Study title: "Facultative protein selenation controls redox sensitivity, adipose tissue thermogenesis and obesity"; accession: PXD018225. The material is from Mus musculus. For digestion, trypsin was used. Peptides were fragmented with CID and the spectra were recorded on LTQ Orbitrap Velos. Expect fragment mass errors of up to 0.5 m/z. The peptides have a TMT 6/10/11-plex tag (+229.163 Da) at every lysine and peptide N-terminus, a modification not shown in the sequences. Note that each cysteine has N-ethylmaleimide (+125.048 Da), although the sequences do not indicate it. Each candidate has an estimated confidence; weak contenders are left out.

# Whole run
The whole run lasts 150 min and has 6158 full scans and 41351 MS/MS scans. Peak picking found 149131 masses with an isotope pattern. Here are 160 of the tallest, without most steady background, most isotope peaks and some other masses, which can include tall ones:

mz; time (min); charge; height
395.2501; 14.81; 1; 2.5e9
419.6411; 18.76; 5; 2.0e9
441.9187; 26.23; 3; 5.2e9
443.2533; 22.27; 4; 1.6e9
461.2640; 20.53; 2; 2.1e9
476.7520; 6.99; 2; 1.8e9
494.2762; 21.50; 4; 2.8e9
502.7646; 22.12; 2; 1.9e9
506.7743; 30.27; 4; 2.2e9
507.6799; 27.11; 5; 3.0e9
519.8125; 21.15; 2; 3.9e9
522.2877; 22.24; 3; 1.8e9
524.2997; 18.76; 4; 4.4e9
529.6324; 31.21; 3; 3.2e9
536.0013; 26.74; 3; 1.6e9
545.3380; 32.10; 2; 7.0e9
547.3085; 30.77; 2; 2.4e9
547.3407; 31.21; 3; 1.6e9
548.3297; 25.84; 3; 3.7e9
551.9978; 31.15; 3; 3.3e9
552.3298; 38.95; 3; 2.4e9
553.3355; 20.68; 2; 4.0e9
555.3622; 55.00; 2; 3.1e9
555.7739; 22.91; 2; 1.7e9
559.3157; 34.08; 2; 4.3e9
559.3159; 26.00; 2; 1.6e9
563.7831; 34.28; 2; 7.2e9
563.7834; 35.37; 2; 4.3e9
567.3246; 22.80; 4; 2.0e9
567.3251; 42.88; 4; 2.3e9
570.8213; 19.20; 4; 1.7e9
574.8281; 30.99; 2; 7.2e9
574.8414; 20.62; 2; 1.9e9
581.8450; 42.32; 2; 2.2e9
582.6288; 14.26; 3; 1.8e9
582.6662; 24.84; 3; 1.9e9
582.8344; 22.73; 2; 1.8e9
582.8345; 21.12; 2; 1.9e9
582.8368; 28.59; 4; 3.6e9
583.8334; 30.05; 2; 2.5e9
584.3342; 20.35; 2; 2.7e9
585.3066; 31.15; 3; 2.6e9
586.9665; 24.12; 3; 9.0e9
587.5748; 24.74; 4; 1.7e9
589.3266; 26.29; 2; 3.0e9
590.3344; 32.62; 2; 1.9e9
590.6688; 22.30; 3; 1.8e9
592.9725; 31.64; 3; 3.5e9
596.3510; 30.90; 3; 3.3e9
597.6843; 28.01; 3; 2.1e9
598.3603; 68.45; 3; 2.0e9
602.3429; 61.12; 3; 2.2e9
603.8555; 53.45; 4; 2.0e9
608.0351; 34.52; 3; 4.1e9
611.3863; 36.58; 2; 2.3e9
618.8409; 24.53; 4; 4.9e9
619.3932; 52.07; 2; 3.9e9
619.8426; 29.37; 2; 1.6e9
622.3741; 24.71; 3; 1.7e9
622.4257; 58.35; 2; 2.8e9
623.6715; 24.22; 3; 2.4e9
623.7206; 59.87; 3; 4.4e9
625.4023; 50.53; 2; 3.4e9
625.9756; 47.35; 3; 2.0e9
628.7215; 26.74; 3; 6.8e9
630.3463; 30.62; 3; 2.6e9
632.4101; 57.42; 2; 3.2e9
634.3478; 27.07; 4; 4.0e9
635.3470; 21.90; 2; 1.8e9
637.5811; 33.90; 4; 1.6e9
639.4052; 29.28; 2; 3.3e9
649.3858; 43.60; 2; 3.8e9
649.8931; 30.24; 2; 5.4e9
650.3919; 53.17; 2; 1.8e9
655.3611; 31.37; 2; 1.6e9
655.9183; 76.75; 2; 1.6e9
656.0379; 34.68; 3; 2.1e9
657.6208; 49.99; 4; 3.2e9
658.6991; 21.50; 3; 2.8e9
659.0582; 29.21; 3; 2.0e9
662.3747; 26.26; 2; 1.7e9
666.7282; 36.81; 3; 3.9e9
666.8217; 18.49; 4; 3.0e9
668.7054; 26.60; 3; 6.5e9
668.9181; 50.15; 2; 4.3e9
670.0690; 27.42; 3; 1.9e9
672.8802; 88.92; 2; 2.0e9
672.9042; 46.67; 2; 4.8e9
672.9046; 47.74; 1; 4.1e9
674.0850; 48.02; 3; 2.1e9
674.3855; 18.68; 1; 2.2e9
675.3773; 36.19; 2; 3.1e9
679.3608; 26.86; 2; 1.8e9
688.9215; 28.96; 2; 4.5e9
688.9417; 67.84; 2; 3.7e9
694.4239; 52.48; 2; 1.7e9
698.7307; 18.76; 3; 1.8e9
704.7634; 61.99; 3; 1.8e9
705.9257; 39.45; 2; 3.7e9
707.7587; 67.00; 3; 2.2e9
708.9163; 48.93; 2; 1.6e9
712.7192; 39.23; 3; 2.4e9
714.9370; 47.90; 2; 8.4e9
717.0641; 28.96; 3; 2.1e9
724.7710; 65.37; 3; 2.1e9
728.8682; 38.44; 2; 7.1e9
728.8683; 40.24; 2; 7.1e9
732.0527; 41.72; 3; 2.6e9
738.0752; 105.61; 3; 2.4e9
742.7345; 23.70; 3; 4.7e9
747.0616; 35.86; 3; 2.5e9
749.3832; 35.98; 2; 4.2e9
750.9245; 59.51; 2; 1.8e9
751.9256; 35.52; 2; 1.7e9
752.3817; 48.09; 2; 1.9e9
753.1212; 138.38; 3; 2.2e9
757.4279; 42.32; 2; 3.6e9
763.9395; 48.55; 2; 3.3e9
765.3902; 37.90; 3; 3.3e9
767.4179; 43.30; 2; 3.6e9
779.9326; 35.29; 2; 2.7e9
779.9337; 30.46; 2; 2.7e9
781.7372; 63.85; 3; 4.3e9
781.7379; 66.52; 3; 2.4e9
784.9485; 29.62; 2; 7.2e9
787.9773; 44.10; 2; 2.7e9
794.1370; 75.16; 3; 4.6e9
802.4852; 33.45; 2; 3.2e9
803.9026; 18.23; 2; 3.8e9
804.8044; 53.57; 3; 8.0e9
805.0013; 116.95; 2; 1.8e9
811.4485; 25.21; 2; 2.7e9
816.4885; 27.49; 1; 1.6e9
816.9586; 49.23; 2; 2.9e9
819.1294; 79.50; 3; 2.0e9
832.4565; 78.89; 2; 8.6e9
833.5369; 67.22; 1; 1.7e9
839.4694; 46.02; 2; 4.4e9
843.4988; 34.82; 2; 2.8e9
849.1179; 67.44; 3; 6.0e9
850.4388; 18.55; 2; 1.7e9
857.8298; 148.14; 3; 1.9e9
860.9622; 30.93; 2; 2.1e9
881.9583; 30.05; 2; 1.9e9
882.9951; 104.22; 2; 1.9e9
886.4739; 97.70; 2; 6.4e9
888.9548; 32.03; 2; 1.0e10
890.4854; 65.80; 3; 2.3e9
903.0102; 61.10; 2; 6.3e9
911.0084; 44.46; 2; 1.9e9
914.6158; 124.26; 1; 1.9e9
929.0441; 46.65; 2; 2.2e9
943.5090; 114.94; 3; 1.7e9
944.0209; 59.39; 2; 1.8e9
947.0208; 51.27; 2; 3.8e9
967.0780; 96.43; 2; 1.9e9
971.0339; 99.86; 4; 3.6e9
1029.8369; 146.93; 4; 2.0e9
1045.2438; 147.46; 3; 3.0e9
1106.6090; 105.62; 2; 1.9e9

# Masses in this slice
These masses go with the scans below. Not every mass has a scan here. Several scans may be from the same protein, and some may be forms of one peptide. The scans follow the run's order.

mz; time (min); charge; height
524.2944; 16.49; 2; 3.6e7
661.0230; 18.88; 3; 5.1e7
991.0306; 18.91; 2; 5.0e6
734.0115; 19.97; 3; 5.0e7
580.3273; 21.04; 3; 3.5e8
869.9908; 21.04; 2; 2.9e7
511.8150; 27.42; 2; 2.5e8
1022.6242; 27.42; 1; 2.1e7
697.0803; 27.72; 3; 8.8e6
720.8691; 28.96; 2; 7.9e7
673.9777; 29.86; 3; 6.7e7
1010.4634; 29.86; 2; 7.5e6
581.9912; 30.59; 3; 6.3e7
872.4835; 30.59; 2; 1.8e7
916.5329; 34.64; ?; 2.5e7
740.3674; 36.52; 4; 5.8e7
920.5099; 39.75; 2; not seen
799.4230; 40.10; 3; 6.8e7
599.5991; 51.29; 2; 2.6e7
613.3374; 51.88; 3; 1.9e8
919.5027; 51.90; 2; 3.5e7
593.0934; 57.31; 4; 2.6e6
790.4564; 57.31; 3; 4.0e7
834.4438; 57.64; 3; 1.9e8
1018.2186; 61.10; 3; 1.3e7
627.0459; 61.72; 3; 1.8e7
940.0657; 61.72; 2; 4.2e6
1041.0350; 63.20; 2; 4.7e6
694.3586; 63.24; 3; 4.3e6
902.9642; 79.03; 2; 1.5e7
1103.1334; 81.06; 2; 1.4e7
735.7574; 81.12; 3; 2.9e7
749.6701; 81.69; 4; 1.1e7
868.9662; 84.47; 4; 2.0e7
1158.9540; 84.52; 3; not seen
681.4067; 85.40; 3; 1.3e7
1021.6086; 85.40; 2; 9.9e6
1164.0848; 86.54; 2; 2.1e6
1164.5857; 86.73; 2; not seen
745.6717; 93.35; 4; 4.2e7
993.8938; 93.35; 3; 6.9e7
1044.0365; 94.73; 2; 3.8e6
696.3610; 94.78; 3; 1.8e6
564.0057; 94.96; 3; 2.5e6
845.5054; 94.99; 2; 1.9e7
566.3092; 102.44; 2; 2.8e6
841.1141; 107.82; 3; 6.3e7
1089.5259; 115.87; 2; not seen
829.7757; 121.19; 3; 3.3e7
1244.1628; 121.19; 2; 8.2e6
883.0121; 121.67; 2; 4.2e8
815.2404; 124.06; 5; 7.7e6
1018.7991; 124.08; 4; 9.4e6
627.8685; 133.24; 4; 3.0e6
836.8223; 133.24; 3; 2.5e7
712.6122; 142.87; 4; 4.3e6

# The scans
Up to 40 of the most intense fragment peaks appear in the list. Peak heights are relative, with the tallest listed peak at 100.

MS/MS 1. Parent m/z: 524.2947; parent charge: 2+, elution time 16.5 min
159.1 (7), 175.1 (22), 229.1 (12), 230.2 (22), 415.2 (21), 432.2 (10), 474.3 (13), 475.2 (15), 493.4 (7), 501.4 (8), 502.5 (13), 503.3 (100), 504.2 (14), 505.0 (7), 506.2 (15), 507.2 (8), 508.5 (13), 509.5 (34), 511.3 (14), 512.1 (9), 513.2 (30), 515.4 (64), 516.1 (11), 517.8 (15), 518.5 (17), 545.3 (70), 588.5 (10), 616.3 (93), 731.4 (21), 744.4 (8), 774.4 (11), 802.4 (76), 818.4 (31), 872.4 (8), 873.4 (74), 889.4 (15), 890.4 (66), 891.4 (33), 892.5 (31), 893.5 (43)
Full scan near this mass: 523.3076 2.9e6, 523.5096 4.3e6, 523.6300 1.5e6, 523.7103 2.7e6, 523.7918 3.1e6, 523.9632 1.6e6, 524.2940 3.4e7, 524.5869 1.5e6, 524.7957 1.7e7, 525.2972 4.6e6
Rank 1: SGEIWAR
Estimated probability: 99%
Ion assignments:
immonium W 159.1
y1 175.1
y2-17 229.1
y3-17 415.2
y3 432.2
a3 475.2
b3 503.3
b3 M+1 504.2
parent-18(2+) 515.4
y4 545.3
b4 616.3
y6 731.4
a5 774.4
b5 802.4
b6 873.4

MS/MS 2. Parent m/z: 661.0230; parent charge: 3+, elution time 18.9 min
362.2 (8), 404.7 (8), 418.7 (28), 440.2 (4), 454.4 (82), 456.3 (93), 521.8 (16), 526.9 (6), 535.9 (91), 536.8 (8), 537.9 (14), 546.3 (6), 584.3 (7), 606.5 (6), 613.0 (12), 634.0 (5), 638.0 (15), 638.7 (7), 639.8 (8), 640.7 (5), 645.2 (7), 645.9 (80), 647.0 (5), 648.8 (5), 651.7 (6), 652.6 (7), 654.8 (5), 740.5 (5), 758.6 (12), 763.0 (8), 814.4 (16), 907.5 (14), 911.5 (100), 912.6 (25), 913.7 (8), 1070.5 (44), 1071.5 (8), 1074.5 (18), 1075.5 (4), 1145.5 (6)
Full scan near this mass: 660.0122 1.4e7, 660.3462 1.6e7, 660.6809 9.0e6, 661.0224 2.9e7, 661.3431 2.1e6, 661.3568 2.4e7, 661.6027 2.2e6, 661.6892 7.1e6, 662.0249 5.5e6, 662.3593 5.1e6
Rank 1: NHGANLAYPPGSTSPIR
Estimated probability: 90%
Ion assignments:
b5(2+) 362.2
b6(2+) 418.7
b7(2+) 454.4
y9(2+) 456.3
b8-18(2+) 526.9
b8(2+) 535.9
y10(2+) 537.9
b9(2+) 584.3
y8 814.4
b7 907.5
y9 911.5
y9 M+1 912.6
b8 1070.5
b8 M+1 1071.5
y10 1074.5
y10 M+1 1075.5
y11 1145.5

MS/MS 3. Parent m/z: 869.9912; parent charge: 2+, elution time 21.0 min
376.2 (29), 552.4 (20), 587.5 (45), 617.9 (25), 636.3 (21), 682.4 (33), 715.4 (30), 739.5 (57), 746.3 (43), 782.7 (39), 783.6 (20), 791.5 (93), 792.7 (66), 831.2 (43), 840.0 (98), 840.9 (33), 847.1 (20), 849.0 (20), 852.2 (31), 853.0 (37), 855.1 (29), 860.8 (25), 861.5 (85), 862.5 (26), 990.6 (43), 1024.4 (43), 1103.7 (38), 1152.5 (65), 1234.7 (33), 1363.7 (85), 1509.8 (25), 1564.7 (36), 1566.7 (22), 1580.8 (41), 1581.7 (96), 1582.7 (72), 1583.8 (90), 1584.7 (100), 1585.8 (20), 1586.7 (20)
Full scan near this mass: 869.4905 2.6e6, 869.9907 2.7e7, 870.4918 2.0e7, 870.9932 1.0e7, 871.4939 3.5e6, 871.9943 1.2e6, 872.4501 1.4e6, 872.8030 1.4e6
Rank 1: KQFQLMENSR
Estimated probability: 99%
Ion assignments:
y3 376.2
b5(2+) 552.4
b1 587.5
b6(2+) 617.9
y5 636.3
b7(2+) 682.4
b2 715.4
b8(2+) 739.5
parent-18(2+) 860.8
b3 862.5
b4 990.6
y8 1024.4
b5 1103.7
y9 1152.5
b6 1234.7
b7 1363.7
b9 1564.7

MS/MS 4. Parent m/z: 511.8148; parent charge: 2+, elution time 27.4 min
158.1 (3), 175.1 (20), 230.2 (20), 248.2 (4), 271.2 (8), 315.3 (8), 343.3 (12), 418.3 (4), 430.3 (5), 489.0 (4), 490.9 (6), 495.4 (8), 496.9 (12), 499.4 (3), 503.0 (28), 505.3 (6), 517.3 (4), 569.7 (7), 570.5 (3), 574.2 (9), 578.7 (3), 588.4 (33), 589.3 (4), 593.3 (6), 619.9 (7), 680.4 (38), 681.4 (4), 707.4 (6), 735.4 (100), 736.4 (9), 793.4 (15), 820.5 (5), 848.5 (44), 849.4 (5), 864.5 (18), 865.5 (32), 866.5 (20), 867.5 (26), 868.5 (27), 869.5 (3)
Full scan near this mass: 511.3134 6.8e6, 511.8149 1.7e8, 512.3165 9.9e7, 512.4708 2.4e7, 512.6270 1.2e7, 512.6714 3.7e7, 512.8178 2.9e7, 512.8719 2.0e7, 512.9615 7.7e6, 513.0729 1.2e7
Rank 1: LSSAFIR
Estimated probability: 99%
Ion assignments:
y1-17 158.1
y1 175.1
y2-17 271.2
a1 315.3
b1 343.3
y3-17 418.3
b2 430.3
b3-18 499.4
parent-18(2+) 503.0
b3 517.3
b4 588.4
b4 M+1 589.3
y5 593.3
y6 680.4
y6 M+1 681.4
a5 707.4
b5 735.4
b5 M+1 736.4
a6 820.5
b6 848.5
b6 M+1 849.4

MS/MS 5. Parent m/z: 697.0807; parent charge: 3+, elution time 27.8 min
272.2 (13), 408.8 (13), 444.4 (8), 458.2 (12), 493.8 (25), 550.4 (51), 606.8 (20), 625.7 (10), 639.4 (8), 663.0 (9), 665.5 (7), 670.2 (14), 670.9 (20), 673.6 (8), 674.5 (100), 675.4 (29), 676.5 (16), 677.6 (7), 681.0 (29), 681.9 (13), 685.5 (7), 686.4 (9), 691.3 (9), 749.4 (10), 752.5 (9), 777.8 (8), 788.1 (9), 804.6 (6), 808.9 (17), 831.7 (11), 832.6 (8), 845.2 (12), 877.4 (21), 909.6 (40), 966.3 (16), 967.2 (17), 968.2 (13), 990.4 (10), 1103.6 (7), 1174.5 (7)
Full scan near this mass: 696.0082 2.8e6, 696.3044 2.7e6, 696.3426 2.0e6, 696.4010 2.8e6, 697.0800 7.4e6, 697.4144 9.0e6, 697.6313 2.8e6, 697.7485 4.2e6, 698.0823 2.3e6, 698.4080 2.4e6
Rank 1: KTQVALIQYANEPR
Estimated probability: 99%
Ion assignments:
y2 272.2
b3(2+) 408.8
b4(2+) 458.2
b5(2+) 493.8
b6(2+) 550.4
b7(2+) 606.8
b8(2+) 670.9
parent-18(3+) 691.3
y6 749.4
b10(2+) 788.1
b11(2+) 845.2
y7 877.4
b12(2+) 909.6
y8 990.4
y9 1103.6
y10 1174.5

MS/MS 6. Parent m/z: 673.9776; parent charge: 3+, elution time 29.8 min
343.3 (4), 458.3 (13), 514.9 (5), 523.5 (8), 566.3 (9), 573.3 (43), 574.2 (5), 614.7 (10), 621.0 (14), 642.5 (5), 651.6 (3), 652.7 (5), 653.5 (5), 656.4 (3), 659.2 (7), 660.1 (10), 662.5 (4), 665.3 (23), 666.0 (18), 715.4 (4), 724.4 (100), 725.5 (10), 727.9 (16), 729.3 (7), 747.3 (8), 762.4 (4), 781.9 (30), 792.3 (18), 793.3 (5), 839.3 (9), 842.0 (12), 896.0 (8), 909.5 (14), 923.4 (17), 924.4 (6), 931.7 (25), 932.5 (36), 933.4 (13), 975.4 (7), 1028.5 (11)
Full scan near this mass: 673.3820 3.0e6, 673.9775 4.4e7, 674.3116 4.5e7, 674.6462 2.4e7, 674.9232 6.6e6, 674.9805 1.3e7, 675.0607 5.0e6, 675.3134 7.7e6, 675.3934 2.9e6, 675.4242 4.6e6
Rank 1: LDDSSCPRPECYR
Estimated probability: 99%
Ion assignments:
b1 343.3
b2 458.3
y7(2+) 523.5
y3 566.3
b3 573.3
b3 M+1 574.2
b8(2+) 614.7
b4 660.1
y10-18(2+) 715.4
y10(2+) 724.4
b10(2+) 727.9
b5-18 729.3
b5 747.3
y11(2+) 781.9
y5 792.3
y5 M+1 793.3
y12(2+) 839.3
b11(2+) 842.0
b12(2+) 923.4
b6 975.4
y7-17 1028.5

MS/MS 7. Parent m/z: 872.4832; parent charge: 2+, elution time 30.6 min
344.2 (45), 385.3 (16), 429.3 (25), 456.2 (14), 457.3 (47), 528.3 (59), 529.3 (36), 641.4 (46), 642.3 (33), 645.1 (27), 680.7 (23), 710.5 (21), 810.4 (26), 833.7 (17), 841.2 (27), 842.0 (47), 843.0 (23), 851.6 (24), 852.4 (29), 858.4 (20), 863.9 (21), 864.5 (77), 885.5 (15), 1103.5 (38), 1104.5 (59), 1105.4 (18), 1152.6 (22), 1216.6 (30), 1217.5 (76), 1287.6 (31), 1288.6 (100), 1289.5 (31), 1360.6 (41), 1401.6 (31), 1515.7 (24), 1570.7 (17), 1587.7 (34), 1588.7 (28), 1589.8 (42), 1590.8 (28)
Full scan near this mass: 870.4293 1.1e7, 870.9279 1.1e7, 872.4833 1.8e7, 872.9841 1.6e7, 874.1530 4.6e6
Rank 1: NLALCPANHAPLR
Estimated probability: 99%
Ion assignments:
b1 344.2
y3 385.3
a2 429.3
y4 456.2
b2 457.3
b3 528.3
b4 641.4
b5-17 852.4
y8-17 858.4
y9 1103.5
y10 1216.6
y11 1287.6
b9 1288.6
b9 M+1 1289.5

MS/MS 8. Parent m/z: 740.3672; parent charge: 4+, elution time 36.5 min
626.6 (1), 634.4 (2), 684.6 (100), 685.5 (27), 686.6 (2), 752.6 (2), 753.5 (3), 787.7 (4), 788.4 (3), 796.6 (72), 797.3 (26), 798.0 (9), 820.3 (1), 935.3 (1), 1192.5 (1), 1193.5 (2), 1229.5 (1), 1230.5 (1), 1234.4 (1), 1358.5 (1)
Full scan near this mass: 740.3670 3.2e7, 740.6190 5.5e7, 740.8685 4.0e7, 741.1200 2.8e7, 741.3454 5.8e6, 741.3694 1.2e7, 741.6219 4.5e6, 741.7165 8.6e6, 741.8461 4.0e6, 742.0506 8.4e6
Rank 1: RVPVSQPGMADPHQFFDDTSSAPSR
Estimated probability: 60%
Not ruled out: anything else 40%
Ion assignments:
b11(2+) 684.6
y14(2+) 796.6
y11 1229.5
y11 M+1 1230.5

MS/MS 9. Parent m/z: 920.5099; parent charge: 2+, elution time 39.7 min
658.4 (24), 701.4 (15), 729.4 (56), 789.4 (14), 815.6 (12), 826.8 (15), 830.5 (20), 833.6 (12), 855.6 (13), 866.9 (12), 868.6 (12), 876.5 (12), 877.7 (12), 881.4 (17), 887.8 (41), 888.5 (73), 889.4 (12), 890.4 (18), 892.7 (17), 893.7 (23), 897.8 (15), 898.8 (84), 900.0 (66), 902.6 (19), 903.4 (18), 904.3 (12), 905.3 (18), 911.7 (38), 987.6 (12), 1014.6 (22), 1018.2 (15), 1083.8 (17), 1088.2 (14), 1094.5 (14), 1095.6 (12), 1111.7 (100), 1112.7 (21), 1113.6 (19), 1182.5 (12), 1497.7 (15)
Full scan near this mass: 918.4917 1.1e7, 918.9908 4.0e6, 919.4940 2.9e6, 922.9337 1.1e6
Rank 1: LSCAPPPPIHAINR
Estimated probability: 90%
Ion assignments:
b3 658.4
a4 701.4
b4 729.4
b13(2+) 833.6
parent-18(2+) 911.7
y9 1014.6
y10 1111.7
y10 M+1 1112.7
y11 1182.5
y13 1497.7

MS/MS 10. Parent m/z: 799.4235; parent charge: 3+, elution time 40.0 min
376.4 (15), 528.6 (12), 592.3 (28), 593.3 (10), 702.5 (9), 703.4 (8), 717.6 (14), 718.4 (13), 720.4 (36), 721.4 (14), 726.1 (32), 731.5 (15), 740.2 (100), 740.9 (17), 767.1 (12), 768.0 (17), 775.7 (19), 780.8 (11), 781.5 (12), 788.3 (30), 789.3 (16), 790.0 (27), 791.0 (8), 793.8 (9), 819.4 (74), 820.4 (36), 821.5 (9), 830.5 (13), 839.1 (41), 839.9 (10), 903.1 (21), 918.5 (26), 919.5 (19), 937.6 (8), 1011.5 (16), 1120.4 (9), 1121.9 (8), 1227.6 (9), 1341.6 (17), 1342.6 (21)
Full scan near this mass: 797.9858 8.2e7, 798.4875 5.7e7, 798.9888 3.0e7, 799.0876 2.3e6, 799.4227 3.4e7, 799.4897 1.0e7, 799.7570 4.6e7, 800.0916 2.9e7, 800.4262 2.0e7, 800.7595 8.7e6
Rank 1: AAMFTAGSNFNHVVQSEK
Estimated probability: 90%
Ion assignments:
y1 or b5(2+) 376.4
y7(2+) 528.6
y3 592.3
y3 M+1 593.3
y4-18 702.5
y4 720.4
y4 M+1 721.4
b12(2+) 740.2
b13-17(2+) or b13-18(2+) 780.8
y12(2+) 788.3
y5 819.4
y5 M+1 820.4
b14(2+) 839.1
b15(2+) 903.1
y6 918.5
y6 M+1 919.5
b16-18(2+) 937.6
b17(2+) 1011.5
b10 1227.6
b11 1341.6

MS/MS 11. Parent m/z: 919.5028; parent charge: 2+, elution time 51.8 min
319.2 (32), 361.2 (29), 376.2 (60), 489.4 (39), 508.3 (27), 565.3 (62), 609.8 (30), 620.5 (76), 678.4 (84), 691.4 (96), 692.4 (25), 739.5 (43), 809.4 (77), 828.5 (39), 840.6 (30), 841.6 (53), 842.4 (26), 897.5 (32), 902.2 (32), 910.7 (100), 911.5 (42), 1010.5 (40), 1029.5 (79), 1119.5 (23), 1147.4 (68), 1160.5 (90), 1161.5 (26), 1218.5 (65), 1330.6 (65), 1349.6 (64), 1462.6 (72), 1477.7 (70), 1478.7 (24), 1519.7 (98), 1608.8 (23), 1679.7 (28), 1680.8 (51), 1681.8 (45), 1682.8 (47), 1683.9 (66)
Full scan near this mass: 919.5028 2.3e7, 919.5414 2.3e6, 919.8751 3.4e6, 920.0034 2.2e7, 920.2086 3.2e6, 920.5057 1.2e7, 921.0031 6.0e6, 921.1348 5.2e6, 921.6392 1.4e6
Rank 1: MFGLMNSHAMLK
Estimated probability: 99%
Ion assignments:
b1 361.2
y1 376.2
y2 489.4
b2 508.3
b3 565.3
b9(2+) 609.8
y3 620.5
b4 678.4
y4 691.4
y4 M+1 692.4
y11(2+) 739.5
b5 809.4
y5 828.5
parent-18(2+) 910.7
b7 1010.5
y7 1029.5
a8 1119.5
b8 1147.4
y8 1160.5
y8 M+1 1161.5
b9 1218.5
y10 1330.6
b10 1349.6
b11 1462.6
y11 1477.7
y11 M+1 1478.7

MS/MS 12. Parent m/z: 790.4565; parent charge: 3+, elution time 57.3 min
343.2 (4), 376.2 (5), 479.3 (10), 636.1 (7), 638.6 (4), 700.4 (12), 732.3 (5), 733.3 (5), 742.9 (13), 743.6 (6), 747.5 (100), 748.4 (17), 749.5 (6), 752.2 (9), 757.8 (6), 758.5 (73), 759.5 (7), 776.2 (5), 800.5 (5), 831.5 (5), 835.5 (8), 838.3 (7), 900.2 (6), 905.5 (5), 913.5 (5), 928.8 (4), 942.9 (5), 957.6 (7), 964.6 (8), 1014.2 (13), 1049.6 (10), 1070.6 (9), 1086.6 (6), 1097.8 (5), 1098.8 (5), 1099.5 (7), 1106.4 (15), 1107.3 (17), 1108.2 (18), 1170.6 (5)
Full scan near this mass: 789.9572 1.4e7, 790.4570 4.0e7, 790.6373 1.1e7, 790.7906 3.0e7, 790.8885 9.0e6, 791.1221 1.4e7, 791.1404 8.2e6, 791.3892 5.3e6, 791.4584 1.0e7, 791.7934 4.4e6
Rank 1: LVEEVNGEALESQLKPR
Estimated probability: 99%
Ion assignments:
b1 343.2
y6(2+) 479.3
y9(2+) 636.1
b4 or y10(2+) 700.4
y13(2+) 835.5
y14(2+) 900.2
b6 913.5
y6 957.6
y15(2+) 964.6
y16(2+) 1014.2
b15(2+) 1049.6
y7 1086.6
b8 1099.5
b9 1170.6

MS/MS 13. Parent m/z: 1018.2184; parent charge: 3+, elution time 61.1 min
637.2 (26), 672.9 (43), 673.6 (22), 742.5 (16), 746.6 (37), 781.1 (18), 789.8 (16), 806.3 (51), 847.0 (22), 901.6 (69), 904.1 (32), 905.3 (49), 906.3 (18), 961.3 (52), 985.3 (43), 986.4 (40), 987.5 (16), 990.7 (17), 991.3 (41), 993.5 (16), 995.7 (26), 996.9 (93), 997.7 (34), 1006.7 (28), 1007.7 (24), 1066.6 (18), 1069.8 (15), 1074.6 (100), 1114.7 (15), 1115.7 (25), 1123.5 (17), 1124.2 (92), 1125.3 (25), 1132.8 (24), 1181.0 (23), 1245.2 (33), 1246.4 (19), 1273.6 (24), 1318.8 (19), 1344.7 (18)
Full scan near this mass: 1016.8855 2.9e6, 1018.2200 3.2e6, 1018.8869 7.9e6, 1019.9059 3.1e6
Rank 1: EKPLALYAFSNNNQVVNQM[Oxidation]LER
Estimated probability: 99%
Ion assignments:
b7(2+) 637.2
b8(2+) 672.9
b9(2+) 746.6
y6 806.3
b11(2+) 847.0
b12(2+) 904.1
y7 905.3
y7 M+1 906.3
b13(2+) 961.3
b15(2+) 1074.6
b16(2+) 1124.2
b17(2+) 1181.0
b18(2+) 1245.2
b7 1273.6
b19(2+) 1318.8
b8 1344.7

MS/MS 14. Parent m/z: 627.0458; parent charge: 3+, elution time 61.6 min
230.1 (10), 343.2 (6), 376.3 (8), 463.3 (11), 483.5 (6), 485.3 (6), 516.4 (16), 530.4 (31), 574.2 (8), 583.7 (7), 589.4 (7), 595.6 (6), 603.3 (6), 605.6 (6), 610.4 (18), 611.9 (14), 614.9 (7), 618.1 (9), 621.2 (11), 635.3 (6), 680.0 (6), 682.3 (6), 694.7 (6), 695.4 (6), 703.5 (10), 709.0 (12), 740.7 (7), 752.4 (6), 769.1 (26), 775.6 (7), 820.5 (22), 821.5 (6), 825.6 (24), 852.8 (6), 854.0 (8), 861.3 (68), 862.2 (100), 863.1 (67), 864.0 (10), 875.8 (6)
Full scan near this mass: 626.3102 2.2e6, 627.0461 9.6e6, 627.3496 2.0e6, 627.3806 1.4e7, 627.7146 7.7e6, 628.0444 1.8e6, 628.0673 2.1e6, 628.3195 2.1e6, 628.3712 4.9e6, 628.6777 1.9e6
Rank 1: LMCKPIFSK
Estimated probability: 99%
Ion assignments:
b1 343.2
y1 376.3
y2 463.3
b4(2+) 530.4
y6(2+) 589.4
y3 610.4
parent-18(3+) 621.2
b6(2+) 635.3
y7(2+) 703.5
b7(2+) 709.0
b8(2+) 752.4
y8(2+) 769.1
y5 820.5
y5 M+1 821.5

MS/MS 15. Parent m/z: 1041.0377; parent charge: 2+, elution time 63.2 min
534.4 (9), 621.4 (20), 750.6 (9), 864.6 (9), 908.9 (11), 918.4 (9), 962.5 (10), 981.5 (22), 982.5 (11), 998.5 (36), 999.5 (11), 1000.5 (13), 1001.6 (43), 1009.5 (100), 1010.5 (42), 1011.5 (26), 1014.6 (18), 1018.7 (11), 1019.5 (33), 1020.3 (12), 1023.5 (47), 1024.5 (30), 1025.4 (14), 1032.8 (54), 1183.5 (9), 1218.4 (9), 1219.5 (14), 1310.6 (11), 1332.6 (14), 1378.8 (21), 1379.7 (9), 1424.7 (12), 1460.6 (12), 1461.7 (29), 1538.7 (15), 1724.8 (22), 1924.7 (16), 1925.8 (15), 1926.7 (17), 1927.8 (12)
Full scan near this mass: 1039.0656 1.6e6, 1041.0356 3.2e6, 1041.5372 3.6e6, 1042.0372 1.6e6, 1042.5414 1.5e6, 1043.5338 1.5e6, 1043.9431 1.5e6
Rank 1: QWNNCAFLESSAK
Estimated probability: 99%
Ion assignments:
y3 534.4
y4 621.4
y5 750.6
b5 1000.5
y7 1010.5
y7 M+1 1011.5
b7 1218.4
b9 1460.6

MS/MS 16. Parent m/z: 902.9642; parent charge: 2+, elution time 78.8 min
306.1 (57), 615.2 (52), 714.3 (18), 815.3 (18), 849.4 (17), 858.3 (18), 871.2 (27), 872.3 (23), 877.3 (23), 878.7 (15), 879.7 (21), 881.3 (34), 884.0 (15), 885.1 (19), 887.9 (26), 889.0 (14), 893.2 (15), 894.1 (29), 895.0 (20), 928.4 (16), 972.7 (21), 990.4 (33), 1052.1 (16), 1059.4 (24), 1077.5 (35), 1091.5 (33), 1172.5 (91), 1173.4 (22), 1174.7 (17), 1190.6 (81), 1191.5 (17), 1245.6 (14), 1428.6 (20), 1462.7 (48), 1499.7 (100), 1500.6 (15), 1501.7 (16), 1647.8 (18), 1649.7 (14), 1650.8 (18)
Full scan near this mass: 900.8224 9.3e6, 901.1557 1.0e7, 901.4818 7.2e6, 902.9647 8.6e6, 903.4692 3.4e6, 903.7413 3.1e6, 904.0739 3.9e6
Rank 1: FSSYYLSLPPDMR
Estimated probability: 99%
Ion assignments:
y2 306.1
y5 615.2
b4 714.3
y7 815.3
a5 849.4
b5 877.3
parent-18(2+) 894.1
y8 928.4
b6 990.4
b7-18 1059.4
b7 1077.5
y9 1091.5
b8-18 1172.5
b8-18 M+1 1173.4
b8 1190.6
b8 M+1 1191.5
y12 1428.6
b11 1499.7
b11 M+1 1500.6

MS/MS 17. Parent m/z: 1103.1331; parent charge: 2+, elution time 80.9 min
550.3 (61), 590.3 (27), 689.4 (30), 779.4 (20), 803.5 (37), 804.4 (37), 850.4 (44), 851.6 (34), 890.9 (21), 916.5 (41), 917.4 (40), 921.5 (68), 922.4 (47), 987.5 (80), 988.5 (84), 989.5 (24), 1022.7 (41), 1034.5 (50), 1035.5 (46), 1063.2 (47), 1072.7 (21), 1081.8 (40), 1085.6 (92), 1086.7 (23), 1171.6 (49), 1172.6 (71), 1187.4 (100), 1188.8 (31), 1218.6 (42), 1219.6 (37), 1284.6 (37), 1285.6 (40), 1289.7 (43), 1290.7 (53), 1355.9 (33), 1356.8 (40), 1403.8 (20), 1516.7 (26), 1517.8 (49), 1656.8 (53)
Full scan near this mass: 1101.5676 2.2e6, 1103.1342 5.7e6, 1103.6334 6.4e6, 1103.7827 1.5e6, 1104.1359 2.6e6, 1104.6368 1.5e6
Rank 1: STTAVNLALALAANDSSK
Estimated probability: 99%
Ion assignments:
y3 550.3
b4 590.3
b5 689.4
y5 779.4
b6 803.5
y6 850.4
b7 916.5
y7 921.5
y7 M+1 922.4
b8 987.5
y8 1034.5
b10 1171.6
y10 1218.6
y10 M+1 1219.6
b11 1284.6
y11 1289.7
b12 1355.9
y13 1516.7

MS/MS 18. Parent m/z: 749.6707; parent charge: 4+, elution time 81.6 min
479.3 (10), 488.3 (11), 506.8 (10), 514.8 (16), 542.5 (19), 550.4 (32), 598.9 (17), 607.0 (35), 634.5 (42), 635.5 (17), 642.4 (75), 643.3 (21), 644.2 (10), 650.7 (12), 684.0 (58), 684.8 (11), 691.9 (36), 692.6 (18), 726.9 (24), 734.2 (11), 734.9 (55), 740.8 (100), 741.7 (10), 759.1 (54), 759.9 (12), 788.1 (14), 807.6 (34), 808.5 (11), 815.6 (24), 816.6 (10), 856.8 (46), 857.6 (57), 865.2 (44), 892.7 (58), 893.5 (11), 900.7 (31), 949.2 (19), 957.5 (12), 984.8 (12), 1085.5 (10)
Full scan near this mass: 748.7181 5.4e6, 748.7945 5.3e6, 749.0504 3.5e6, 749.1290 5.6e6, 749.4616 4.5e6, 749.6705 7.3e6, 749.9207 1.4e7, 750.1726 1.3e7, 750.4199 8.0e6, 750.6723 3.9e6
Rank 1: NSGM[Oxidation]PPGAAAIAVLPVTLDTPMNRK
Estimated probability: 80%
Not ruled out: NSGMPPGAAAIAVLPVTLDTPM[Oxidation]NRK 5%
Ion assignments, taking the likeliest candidate:
b3 488.3
b12(2+) 642.4
b13(2+) 691.9
y21(3+) or b15-18(2+) 788.1
y12(2+) 807.6
y14(2+) 892.7
y15(2+) 949.2
b8 957.5
y16(2+) 984.8

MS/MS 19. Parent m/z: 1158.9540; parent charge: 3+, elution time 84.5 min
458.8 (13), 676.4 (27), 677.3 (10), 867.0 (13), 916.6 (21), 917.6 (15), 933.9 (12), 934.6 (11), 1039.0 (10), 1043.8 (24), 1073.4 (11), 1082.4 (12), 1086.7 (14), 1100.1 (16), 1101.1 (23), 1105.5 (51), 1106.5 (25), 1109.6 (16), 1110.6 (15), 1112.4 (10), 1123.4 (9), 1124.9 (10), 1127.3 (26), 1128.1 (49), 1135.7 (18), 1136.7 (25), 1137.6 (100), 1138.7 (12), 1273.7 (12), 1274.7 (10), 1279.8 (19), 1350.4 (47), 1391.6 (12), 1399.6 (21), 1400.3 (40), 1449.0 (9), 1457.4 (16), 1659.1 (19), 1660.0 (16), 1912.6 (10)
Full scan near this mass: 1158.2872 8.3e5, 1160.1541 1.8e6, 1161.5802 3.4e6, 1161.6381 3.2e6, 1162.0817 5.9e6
Rank 1: DTDDVPMILVGN[Deamidated]KCDLEDERVVGK with an M+1 precursor
Estimated probability: 70%
Not ruled out: DTDDVPMILVGNKCDLEDERVVGK with an M+2 precursor 5%; anything else 25%
Ion assignments, taking the likeliest candidate:
y6(2+) 458.8
b4 676.4
b4 M+1 677.3
y6 916.6
y6 M+1 917.6
y20(3+) 933.9
b14(2+) 1043.8
y14(2+) 1073.4
b15(2+) 1101.1
y15(2+) 1123.4
y9 1273.7
y9 M+1 1274.7
b18(2+) 1279.8
y19(2+) 1350.4
y20(2+) 1399.6
y21(2+) 1457.4

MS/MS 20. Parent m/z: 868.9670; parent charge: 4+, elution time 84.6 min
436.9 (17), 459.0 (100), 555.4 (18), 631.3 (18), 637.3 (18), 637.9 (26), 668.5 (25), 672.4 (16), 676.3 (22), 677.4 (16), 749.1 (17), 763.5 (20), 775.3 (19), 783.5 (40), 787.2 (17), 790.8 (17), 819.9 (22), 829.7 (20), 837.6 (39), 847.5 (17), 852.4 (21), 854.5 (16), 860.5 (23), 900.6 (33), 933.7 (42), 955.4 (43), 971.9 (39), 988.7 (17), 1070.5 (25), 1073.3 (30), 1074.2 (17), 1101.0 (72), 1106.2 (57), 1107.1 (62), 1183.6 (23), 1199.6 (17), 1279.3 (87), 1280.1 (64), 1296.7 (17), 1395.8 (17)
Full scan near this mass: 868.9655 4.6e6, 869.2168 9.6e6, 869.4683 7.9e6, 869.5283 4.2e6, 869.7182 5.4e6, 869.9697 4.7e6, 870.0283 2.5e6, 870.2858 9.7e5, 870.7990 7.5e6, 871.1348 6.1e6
Rank 1: DTDDVPMILVGNKCDLEDERVVGK
Estimated probability: 90%
Ion assignments:
b6(2+) 436.9
y6(2+) 459.0
y4 631.3
y9(2+) 637.3
b4 676.3
y15(3+) 749.1
b5 775.3
b6-18 854.5
y19(3+) 900.6
y20(3+) 933.7
y21(3+) 971.9
y14(2+) 1073.3
b15(2+) 1101.0
b18(2+) 1279.3

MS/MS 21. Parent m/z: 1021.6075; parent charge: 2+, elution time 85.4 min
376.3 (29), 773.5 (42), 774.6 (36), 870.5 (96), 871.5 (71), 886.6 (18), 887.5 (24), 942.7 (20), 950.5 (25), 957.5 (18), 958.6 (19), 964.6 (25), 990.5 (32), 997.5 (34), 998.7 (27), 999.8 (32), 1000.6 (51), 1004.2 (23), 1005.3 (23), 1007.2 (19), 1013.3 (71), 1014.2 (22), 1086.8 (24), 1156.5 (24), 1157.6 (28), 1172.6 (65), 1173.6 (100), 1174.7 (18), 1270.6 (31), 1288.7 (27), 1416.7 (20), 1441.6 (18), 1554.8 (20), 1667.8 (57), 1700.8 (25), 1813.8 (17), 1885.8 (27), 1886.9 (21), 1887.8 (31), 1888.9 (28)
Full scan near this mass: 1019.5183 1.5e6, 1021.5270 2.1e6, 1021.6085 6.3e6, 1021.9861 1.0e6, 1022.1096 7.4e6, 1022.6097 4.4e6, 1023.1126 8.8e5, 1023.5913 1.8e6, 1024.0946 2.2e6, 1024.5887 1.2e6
Rank 1: LNGLQDSAQLGNLLK
Estimated probability: 90%
Ion assignments:
y1 376.3
y5 773.5
b6 870.5
y6 886.6
b7 957.5
b9 1156.5
y9 1172.6

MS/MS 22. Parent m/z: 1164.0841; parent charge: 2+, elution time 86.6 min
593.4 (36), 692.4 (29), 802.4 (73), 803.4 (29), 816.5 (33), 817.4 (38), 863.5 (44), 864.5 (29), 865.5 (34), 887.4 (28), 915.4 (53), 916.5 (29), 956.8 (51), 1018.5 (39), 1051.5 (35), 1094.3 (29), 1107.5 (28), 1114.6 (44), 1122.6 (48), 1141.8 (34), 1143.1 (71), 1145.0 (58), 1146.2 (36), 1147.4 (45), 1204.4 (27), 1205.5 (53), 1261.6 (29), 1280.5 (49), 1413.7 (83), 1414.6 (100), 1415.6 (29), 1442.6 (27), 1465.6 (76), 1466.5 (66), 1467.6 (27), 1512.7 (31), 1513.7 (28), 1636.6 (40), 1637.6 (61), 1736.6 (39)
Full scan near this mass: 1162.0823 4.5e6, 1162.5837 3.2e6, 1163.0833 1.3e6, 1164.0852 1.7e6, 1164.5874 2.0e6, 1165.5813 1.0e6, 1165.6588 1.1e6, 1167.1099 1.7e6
Rank 1: YTVVGNPYWMAPEMINGR
Estimated probability: 90%
Ion assignments:
b3 593.4
b4 692.4
y7 816.5
b6 863.5
b6 M+1 864.5
y8 887.4
y9 1018.5
y10 1204.4

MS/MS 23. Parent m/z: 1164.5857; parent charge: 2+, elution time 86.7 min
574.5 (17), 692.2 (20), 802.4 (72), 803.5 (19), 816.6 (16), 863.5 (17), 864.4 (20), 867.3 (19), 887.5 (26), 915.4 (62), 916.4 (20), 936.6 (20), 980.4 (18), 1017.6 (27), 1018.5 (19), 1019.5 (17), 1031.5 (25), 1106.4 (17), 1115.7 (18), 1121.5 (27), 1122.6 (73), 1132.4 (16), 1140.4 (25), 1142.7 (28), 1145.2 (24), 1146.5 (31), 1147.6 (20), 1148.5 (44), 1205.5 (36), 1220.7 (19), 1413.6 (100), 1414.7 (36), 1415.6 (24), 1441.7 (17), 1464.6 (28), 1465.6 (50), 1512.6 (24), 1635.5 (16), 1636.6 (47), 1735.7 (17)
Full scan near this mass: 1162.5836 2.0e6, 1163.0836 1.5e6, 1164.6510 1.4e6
Against scan 22, this peptide measures about 1.00 Da heavier. Shared peaks include scan 22's b4, y7 and y8.
Rank 1: YTVVGN[Deamidated]PYWMAPEMINGR
Estimated probability: 65%
Not ruled out: YTVVGNPYWMAPEMINGR with an M+1 precursor 10%; anything else 25%
Ion assignments, taking the likeliest candidate:
b4 692.2
y7 816.6
b6 864.4
y8 887.5
b8-18 1106.4
b10 1441.7
y12 1464.6
b11 1512.6
y14 1636.6
y15 1735.7

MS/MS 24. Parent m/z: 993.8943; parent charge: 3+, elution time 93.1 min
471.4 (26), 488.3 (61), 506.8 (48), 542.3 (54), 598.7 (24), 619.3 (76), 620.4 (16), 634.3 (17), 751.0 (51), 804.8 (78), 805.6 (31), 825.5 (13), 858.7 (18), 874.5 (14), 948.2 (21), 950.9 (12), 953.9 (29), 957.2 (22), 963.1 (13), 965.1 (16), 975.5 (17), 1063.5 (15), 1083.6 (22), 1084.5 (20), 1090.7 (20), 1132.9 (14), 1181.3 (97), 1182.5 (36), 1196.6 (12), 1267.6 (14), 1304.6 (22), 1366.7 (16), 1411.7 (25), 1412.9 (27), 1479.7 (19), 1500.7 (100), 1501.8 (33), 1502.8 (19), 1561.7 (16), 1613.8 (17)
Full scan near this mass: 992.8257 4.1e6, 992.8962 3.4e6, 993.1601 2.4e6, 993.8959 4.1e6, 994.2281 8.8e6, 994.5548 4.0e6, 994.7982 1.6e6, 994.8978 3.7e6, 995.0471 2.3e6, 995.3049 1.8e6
Rank 1: NSGMPPGAAAIAVLPVTLDTPMNRK
Estimated probability: 99%
Ion assignments:
b8(2+) or b3-17 471.4
b3 488.3
b9(2+) 506.8
b10(2+) 542.3
b4 619.3
b4 M+1 620.4
b12(2+) 634.3
y11(2+) 751.0
y5 874.5
y6 975.5
b10 1083.6
y7 1090.7
y20(2+) 1132.9
y21(2+) 1181.3
b11 1196.6
b12 1267.6
y9 1304.6
b13 1366.7
b14 1479.7
y11 1500.7
y11 M+1 1501.8
y12 1613.8

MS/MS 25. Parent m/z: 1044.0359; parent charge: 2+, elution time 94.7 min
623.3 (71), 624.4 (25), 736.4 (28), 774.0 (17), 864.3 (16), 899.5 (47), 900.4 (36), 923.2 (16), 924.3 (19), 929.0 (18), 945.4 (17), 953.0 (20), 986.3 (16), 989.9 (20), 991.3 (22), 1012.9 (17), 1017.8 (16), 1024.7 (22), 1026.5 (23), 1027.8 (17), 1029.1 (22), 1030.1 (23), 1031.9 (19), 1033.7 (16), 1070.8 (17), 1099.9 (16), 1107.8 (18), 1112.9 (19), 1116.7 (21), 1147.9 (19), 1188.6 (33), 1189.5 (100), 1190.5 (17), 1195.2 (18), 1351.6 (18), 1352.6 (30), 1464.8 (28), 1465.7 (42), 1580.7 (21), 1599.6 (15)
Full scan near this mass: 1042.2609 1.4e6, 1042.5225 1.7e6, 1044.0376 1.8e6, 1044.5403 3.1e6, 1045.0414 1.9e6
Rank 1: FMDLYPCSASELK
Estimated probability: 90%
Ion assignments:
b3 623.3
b3 M+1 624.4
b4 736.4
b5 899.5
y8 1188.6
y9 1351.6
y10 1464.8
b11-18 1580.7

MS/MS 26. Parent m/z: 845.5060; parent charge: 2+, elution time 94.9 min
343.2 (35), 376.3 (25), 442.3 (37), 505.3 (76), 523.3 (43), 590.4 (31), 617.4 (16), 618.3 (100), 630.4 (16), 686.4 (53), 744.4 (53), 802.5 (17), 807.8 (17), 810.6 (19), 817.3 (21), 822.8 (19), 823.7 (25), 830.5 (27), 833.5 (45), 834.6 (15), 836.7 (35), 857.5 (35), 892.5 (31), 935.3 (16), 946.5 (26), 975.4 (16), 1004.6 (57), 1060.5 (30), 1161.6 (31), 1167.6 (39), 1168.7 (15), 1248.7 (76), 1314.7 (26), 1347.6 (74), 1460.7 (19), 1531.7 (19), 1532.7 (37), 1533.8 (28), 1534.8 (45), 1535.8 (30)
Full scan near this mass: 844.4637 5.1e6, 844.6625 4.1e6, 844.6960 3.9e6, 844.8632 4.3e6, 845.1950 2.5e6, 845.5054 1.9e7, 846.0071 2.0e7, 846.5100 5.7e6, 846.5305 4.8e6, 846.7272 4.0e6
Rank 1: LVSTNLFYFK
Estimated probability: 99%
Ion assignments:
b1 343.2
y1 376.3
b2 442.3
y2-18 505.3
y2 523.3
b4 630.4
y3 686.4
b5 744.4
y4 833.5
y4 M+1 834.6
parent-18(2+) 836.7
b6 857.5
y5 946.5
b7 1004.6
y6 1060.5
y7 1161.6
b8 1167.6
b8 M+1 1168.7
y8 1248.7
b9 1314.7
y9 1347.6

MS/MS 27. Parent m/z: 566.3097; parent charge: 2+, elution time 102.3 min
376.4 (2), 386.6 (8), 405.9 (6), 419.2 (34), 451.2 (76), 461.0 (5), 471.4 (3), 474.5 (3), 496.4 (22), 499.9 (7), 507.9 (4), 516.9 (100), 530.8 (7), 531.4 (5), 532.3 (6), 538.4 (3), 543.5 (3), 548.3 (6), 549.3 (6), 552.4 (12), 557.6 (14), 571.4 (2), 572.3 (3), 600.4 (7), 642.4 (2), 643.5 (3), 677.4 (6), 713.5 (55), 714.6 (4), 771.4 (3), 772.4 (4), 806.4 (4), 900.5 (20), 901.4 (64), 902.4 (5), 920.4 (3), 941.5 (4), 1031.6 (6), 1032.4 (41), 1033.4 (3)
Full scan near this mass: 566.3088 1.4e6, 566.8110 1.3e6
Rank 1: ALWLPMGD
Estimated probability: 55%
Not ruled out: anything else 45%
Ion assignments:
y4 419.2
y5 532.3
parent-18(2+) 557.6
a3 572.3
b3 600.4
b4 713.5
b4 M+1 714.6
b6 941.5

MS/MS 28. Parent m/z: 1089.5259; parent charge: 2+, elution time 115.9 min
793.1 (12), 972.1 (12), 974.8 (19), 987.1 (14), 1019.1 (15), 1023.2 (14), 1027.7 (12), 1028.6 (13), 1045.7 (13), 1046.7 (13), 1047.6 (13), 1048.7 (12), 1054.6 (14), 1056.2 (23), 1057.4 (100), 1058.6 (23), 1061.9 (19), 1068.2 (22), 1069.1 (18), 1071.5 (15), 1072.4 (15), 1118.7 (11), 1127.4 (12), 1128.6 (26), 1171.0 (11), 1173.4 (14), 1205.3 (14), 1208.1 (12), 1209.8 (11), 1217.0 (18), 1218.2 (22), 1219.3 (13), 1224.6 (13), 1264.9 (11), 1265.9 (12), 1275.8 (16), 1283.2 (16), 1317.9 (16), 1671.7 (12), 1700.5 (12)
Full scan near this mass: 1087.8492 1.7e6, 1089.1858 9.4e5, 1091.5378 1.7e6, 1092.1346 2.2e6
Rank 1: unassigned

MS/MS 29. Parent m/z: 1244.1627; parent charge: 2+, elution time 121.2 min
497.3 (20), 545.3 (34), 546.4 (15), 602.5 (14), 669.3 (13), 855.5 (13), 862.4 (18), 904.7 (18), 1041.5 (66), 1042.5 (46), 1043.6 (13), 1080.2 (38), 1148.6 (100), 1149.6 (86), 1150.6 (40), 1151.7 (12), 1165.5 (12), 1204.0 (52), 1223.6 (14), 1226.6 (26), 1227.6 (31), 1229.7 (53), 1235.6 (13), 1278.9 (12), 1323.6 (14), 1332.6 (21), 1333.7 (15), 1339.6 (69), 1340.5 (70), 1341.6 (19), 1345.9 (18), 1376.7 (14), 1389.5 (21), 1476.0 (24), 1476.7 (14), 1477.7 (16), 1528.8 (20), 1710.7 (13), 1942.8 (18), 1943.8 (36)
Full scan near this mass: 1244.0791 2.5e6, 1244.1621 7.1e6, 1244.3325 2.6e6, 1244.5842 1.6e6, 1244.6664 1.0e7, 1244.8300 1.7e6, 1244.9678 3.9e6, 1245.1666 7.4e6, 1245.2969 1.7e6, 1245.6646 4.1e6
Rank 1: SLDGMESYNLPFGMNIIK
Estimated probability: 90%
Ion assignments:
b3 545.3
b3 M+1 546.4
y3 602.5
b6 862.4
y6 904.7
y8 1148.6
y8 M+1 1149.6
b9 1226.6
b10 1339.6
b10 M+1 1340.5
y15 1942.8

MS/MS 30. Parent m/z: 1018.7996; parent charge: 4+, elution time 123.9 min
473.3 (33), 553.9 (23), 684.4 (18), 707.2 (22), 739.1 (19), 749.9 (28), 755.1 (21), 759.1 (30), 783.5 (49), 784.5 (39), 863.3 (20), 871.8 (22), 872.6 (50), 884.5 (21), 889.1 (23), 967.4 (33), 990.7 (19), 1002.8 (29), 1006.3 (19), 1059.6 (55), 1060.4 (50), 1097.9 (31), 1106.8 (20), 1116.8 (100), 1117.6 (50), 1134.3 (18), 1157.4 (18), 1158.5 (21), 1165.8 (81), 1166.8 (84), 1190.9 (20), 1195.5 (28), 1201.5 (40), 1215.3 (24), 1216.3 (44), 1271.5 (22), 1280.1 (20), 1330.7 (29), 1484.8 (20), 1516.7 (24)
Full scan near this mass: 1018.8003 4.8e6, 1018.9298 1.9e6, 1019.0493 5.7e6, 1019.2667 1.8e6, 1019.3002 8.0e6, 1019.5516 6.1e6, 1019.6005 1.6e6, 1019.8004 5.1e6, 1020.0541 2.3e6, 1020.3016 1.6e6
Rank 1: AVGNIVTGTDEQTQVVLNCDALSHFPALLTHPK
Estimated probability: 90%
Ion assignments:
y2 473.3
b5 684.4
b6 783.5
b7 884.5
y7-18 990.7
y15(2+) 1002.8
y16(2+) 1059.6
y18(2+) 1165.8
y19(2+) 1215.3

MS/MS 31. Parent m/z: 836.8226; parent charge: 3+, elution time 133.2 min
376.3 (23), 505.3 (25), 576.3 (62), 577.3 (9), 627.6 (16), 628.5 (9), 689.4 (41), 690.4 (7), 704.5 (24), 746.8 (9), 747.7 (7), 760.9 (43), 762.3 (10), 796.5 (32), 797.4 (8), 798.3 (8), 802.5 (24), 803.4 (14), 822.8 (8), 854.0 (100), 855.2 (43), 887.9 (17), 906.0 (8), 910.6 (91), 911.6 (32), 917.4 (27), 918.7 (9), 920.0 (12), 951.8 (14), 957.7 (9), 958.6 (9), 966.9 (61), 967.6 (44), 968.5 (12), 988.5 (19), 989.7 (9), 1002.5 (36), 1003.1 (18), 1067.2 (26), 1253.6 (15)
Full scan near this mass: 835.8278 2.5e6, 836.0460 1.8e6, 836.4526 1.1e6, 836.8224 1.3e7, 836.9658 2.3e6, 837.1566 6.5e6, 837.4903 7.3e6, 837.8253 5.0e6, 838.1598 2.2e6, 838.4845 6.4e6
Rank 1: RWLLLCNPGLADLIAEK
Estimated probability: 99%
Ion assignments:
y1 376.3
y2 505.3
y3 576.3
y3 M+1 577.3
b7(2+) 627.6
y4 689.4
y4 M+1 690.4
b9(2+) 704.5
b10(2+) 760.9
b11(2+) 796.5
y5 802.5
y5 M+1 803.4
b12(2+) 854.0
b13(2+) 910.6
y6 917.4
b14(2+) 966.9
y7 988.5
y7 M+1 989.7
b15(2+) 1002.5
b16(2+) 1067.2
b7 1253.6

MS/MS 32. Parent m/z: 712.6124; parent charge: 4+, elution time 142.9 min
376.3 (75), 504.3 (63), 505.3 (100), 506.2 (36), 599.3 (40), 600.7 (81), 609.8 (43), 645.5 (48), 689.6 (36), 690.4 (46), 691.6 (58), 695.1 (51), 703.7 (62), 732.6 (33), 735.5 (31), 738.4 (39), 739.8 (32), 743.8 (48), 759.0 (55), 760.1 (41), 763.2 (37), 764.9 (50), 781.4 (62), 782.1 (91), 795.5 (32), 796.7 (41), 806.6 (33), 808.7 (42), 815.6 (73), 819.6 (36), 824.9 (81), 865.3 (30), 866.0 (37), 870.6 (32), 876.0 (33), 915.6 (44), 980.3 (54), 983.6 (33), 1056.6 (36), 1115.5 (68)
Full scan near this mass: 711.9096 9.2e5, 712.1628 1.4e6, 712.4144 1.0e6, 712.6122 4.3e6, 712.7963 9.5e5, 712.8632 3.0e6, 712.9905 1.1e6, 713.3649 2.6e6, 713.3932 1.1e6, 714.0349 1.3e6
Rank 1: MAEDQAETIANLIEECGGLEK
Estimated probability: 90%
Ion assignments:
y1 376.3
y2 505.3
y2 M+1 506.2
b10(2+) 645.5
y5 732.6
b12(2+) 759.0
y12(2+) or b13(2+) 815.6
b18(2+) 1115.5

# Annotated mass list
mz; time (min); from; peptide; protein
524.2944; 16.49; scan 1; SGEIWAR; Cstf3
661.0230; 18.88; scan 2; NHGANLAYPPGSTSPIR; Hspg2
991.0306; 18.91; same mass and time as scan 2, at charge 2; NHGANLAYPPGSTSPIR; Hspg2
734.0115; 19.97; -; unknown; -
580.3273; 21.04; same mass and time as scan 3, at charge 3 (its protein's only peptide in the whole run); KQFQLMENSR; Pakap (rests on one peptide)
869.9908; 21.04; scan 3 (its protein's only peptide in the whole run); KQFQLMENSR; Pakap (rests on one peptide)
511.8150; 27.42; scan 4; LSSAFIR; Aldh3b2 (or a close relative)
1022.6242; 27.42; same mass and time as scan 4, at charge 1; LSSAFIR; Aldh3b2 (or a close relative)
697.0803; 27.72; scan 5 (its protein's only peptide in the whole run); KTQVALIQYANEPR; Itga2 (rests on one peptide)
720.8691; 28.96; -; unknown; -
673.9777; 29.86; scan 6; LDDSSCPRPECYR; Eif2s3y
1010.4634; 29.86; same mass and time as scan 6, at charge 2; LDDSSCPRPECYR; Eif2s3y
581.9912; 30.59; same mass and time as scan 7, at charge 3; NLALCPANHAPLR; Ctnnb1
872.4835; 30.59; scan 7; NLALCPANHAPLR; Ctnnb1
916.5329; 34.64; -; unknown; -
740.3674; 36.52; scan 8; RVPVSQPGMADPHQFFDDTSSAPSR (uncertain); Yif1b, if the peptide is right
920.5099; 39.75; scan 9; LSCAPPPPIHAINR; Slc23a2
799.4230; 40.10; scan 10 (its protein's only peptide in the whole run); AAMFTAGSNFNHVVQSEK; Icmt (rests on one peptide)
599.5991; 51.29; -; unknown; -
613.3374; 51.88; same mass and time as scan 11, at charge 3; MFGLMNSHAMLK; Hspg2
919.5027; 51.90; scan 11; MFGLMNSHAMLK; Hspg2
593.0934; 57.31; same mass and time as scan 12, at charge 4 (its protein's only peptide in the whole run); LVEEVNGEALESQLKPR; Exd2 (rests on one peptide)
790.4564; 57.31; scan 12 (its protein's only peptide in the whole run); LVEEVNGEALESQLKPR; Exd2 (rests on one peptide)
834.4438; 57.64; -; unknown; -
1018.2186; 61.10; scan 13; EKPLALYAFSNNNQVVNQM[Oxidation]LER; Aldh3b2
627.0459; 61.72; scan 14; LMCKPIFSK; Eif2s3y (or a close relative)
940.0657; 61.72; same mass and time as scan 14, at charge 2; LMCKPIFSK; Eif2s3y (or a close relative)
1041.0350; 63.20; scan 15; QWNNCAFLESSAK; Rap1b
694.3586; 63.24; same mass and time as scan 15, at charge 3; QWNNCAFLESSAK; Rap1b
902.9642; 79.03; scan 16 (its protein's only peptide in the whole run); FSSYYLSLPPDMR; Asns (rests on one peptide)
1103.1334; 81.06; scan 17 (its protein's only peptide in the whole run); STTAVNLALALAANDSSK; Nubpl (rests on one peptide)
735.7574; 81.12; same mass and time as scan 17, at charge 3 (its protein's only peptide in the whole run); STTAVNLALALAANDSSK; Nubpl (rests on one peptide)
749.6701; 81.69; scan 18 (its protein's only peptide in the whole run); NSGM[Oxidation]PPGAAAIAVLPVTLDTPMNRK (site uncertain); Qdpr (rests on one peptide)
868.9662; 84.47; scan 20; DTDDVPMILVGNKCDLEDERVVGK; Rap1b
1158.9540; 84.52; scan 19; DTDDVPMILVGN[Deamidated]KCDLEDERVVGK with an M+1 precursor (uncertain); Rap1b, if the peptide is right
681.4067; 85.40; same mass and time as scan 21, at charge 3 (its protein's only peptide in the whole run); LNGLQDSAQLGNLLK; Ppp1r37 (rests on one peptide)
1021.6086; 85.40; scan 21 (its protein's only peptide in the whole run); LNGLQDSAQLGNLLK; Ppp1r37 (rests on one peptide)
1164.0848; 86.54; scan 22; YTVVGNPYWMAPEMINGR; Limk1
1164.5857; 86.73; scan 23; YTVVGN[Deamidated]PYWMAPEMINGR (uncertain); Limk1, if the peptide is right
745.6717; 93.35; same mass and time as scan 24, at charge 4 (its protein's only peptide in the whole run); NSGMPPGAAAIAVLPVTLDTPMNRK; Qdpr (rests on one peptide)
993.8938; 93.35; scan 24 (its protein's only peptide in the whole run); NSGMPPGAAAIAVLPVTLDTPMNRK; Qdpr (rests on one peptide)
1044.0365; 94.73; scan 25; FMDLYPCSASELK; Cstf3
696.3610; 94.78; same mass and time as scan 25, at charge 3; FMDLYPCSASELK; Cstf3
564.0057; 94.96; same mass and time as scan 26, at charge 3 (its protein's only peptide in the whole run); LVSTNLFYFK; Mroh1 (rests on one peptide)
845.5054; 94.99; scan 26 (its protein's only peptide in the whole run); LVSTNLFYFK; Mroh1 (rests on one peptide)
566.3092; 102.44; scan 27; ALWLPMGD (uncertain); Aldh16a1, if the peptide is right
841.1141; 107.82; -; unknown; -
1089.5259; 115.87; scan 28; unknown; -
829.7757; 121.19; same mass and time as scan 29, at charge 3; SLDGMESYNLPFGMNIIK; Slc23a2
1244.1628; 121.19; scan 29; SLDGMESYNLPFGMNIIK; Slc23a2
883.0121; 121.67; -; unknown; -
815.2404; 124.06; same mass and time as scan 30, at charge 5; AVGNIVTGTDEQTQVVLNCDALSHFPALLTHPK; Kpna4
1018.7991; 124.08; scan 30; AVGNIVTGTDEQTQVVLNCDALSHFPALLTHPK; Kpna4
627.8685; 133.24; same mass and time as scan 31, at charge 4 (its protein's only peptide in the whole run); RWLLLCNPGLADLIAEK; Pygl (rests on one peptide)
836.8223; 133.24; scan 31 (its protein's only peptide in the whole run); RWLLLCNPGLADLIAEK; Pygl (rests on one peptide)
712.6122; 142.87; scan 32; MAEDQAETIANLIEECGGLEK; Kpna4

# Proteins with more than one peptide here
- Scans 1 and 25: 2 peptides of Cleavage stimulation factor subunit 3 (Cstf3, Q99LI7). These scans cover residues 481-487 and 530-542 of its 717 residues.
- Scans 2 and 11: 2 peptides of Basement membrane-specific heparan sulfate proteoglycan core protein (Hspg2, E9PZ16). These scans cover residues 2328-2344 and 3156-3167 of its 4383 residues.
- Scans 4 and 13: 2 peptides of Aldehyde dehydrogenase family 3 member B2 (Aldh3b2, E9Q3E1). These scans cover residues 108-114 and 372-393 of its 479 residues. 1 of the peptides could also come from a close relative.
- Scans 6 and 14: 2 peptides of Eukaryotic translation initiation factor 2 subunit 3, Y-linked (Eif2s3y, Q9Z0N2). These scans cover residues 91-103 and 309-317 of its 472 residues. 1 of the peptides could also come from a close relative.
- Scans 9 and 29: 2 peptides of Solute carrier family 23 member 2 (Slc23a2, Q9EPR4). These scans cover residues 402-415 and 592-609 of its 648 residues.
- Scans 15 and 20: 2 peptides of Ras-related protein Rap-1b (Rap1b, Q99JI6). These scans cover residues 105-128 and 137-149 of its 184 residues. Scan 19 may belong here too.
- Scans 30 and 32: 2 peptides of Importin subunit alpha-3 (Kpna4, O35343). These scans cover residues 307-339 and 441-461 of its 521 residues.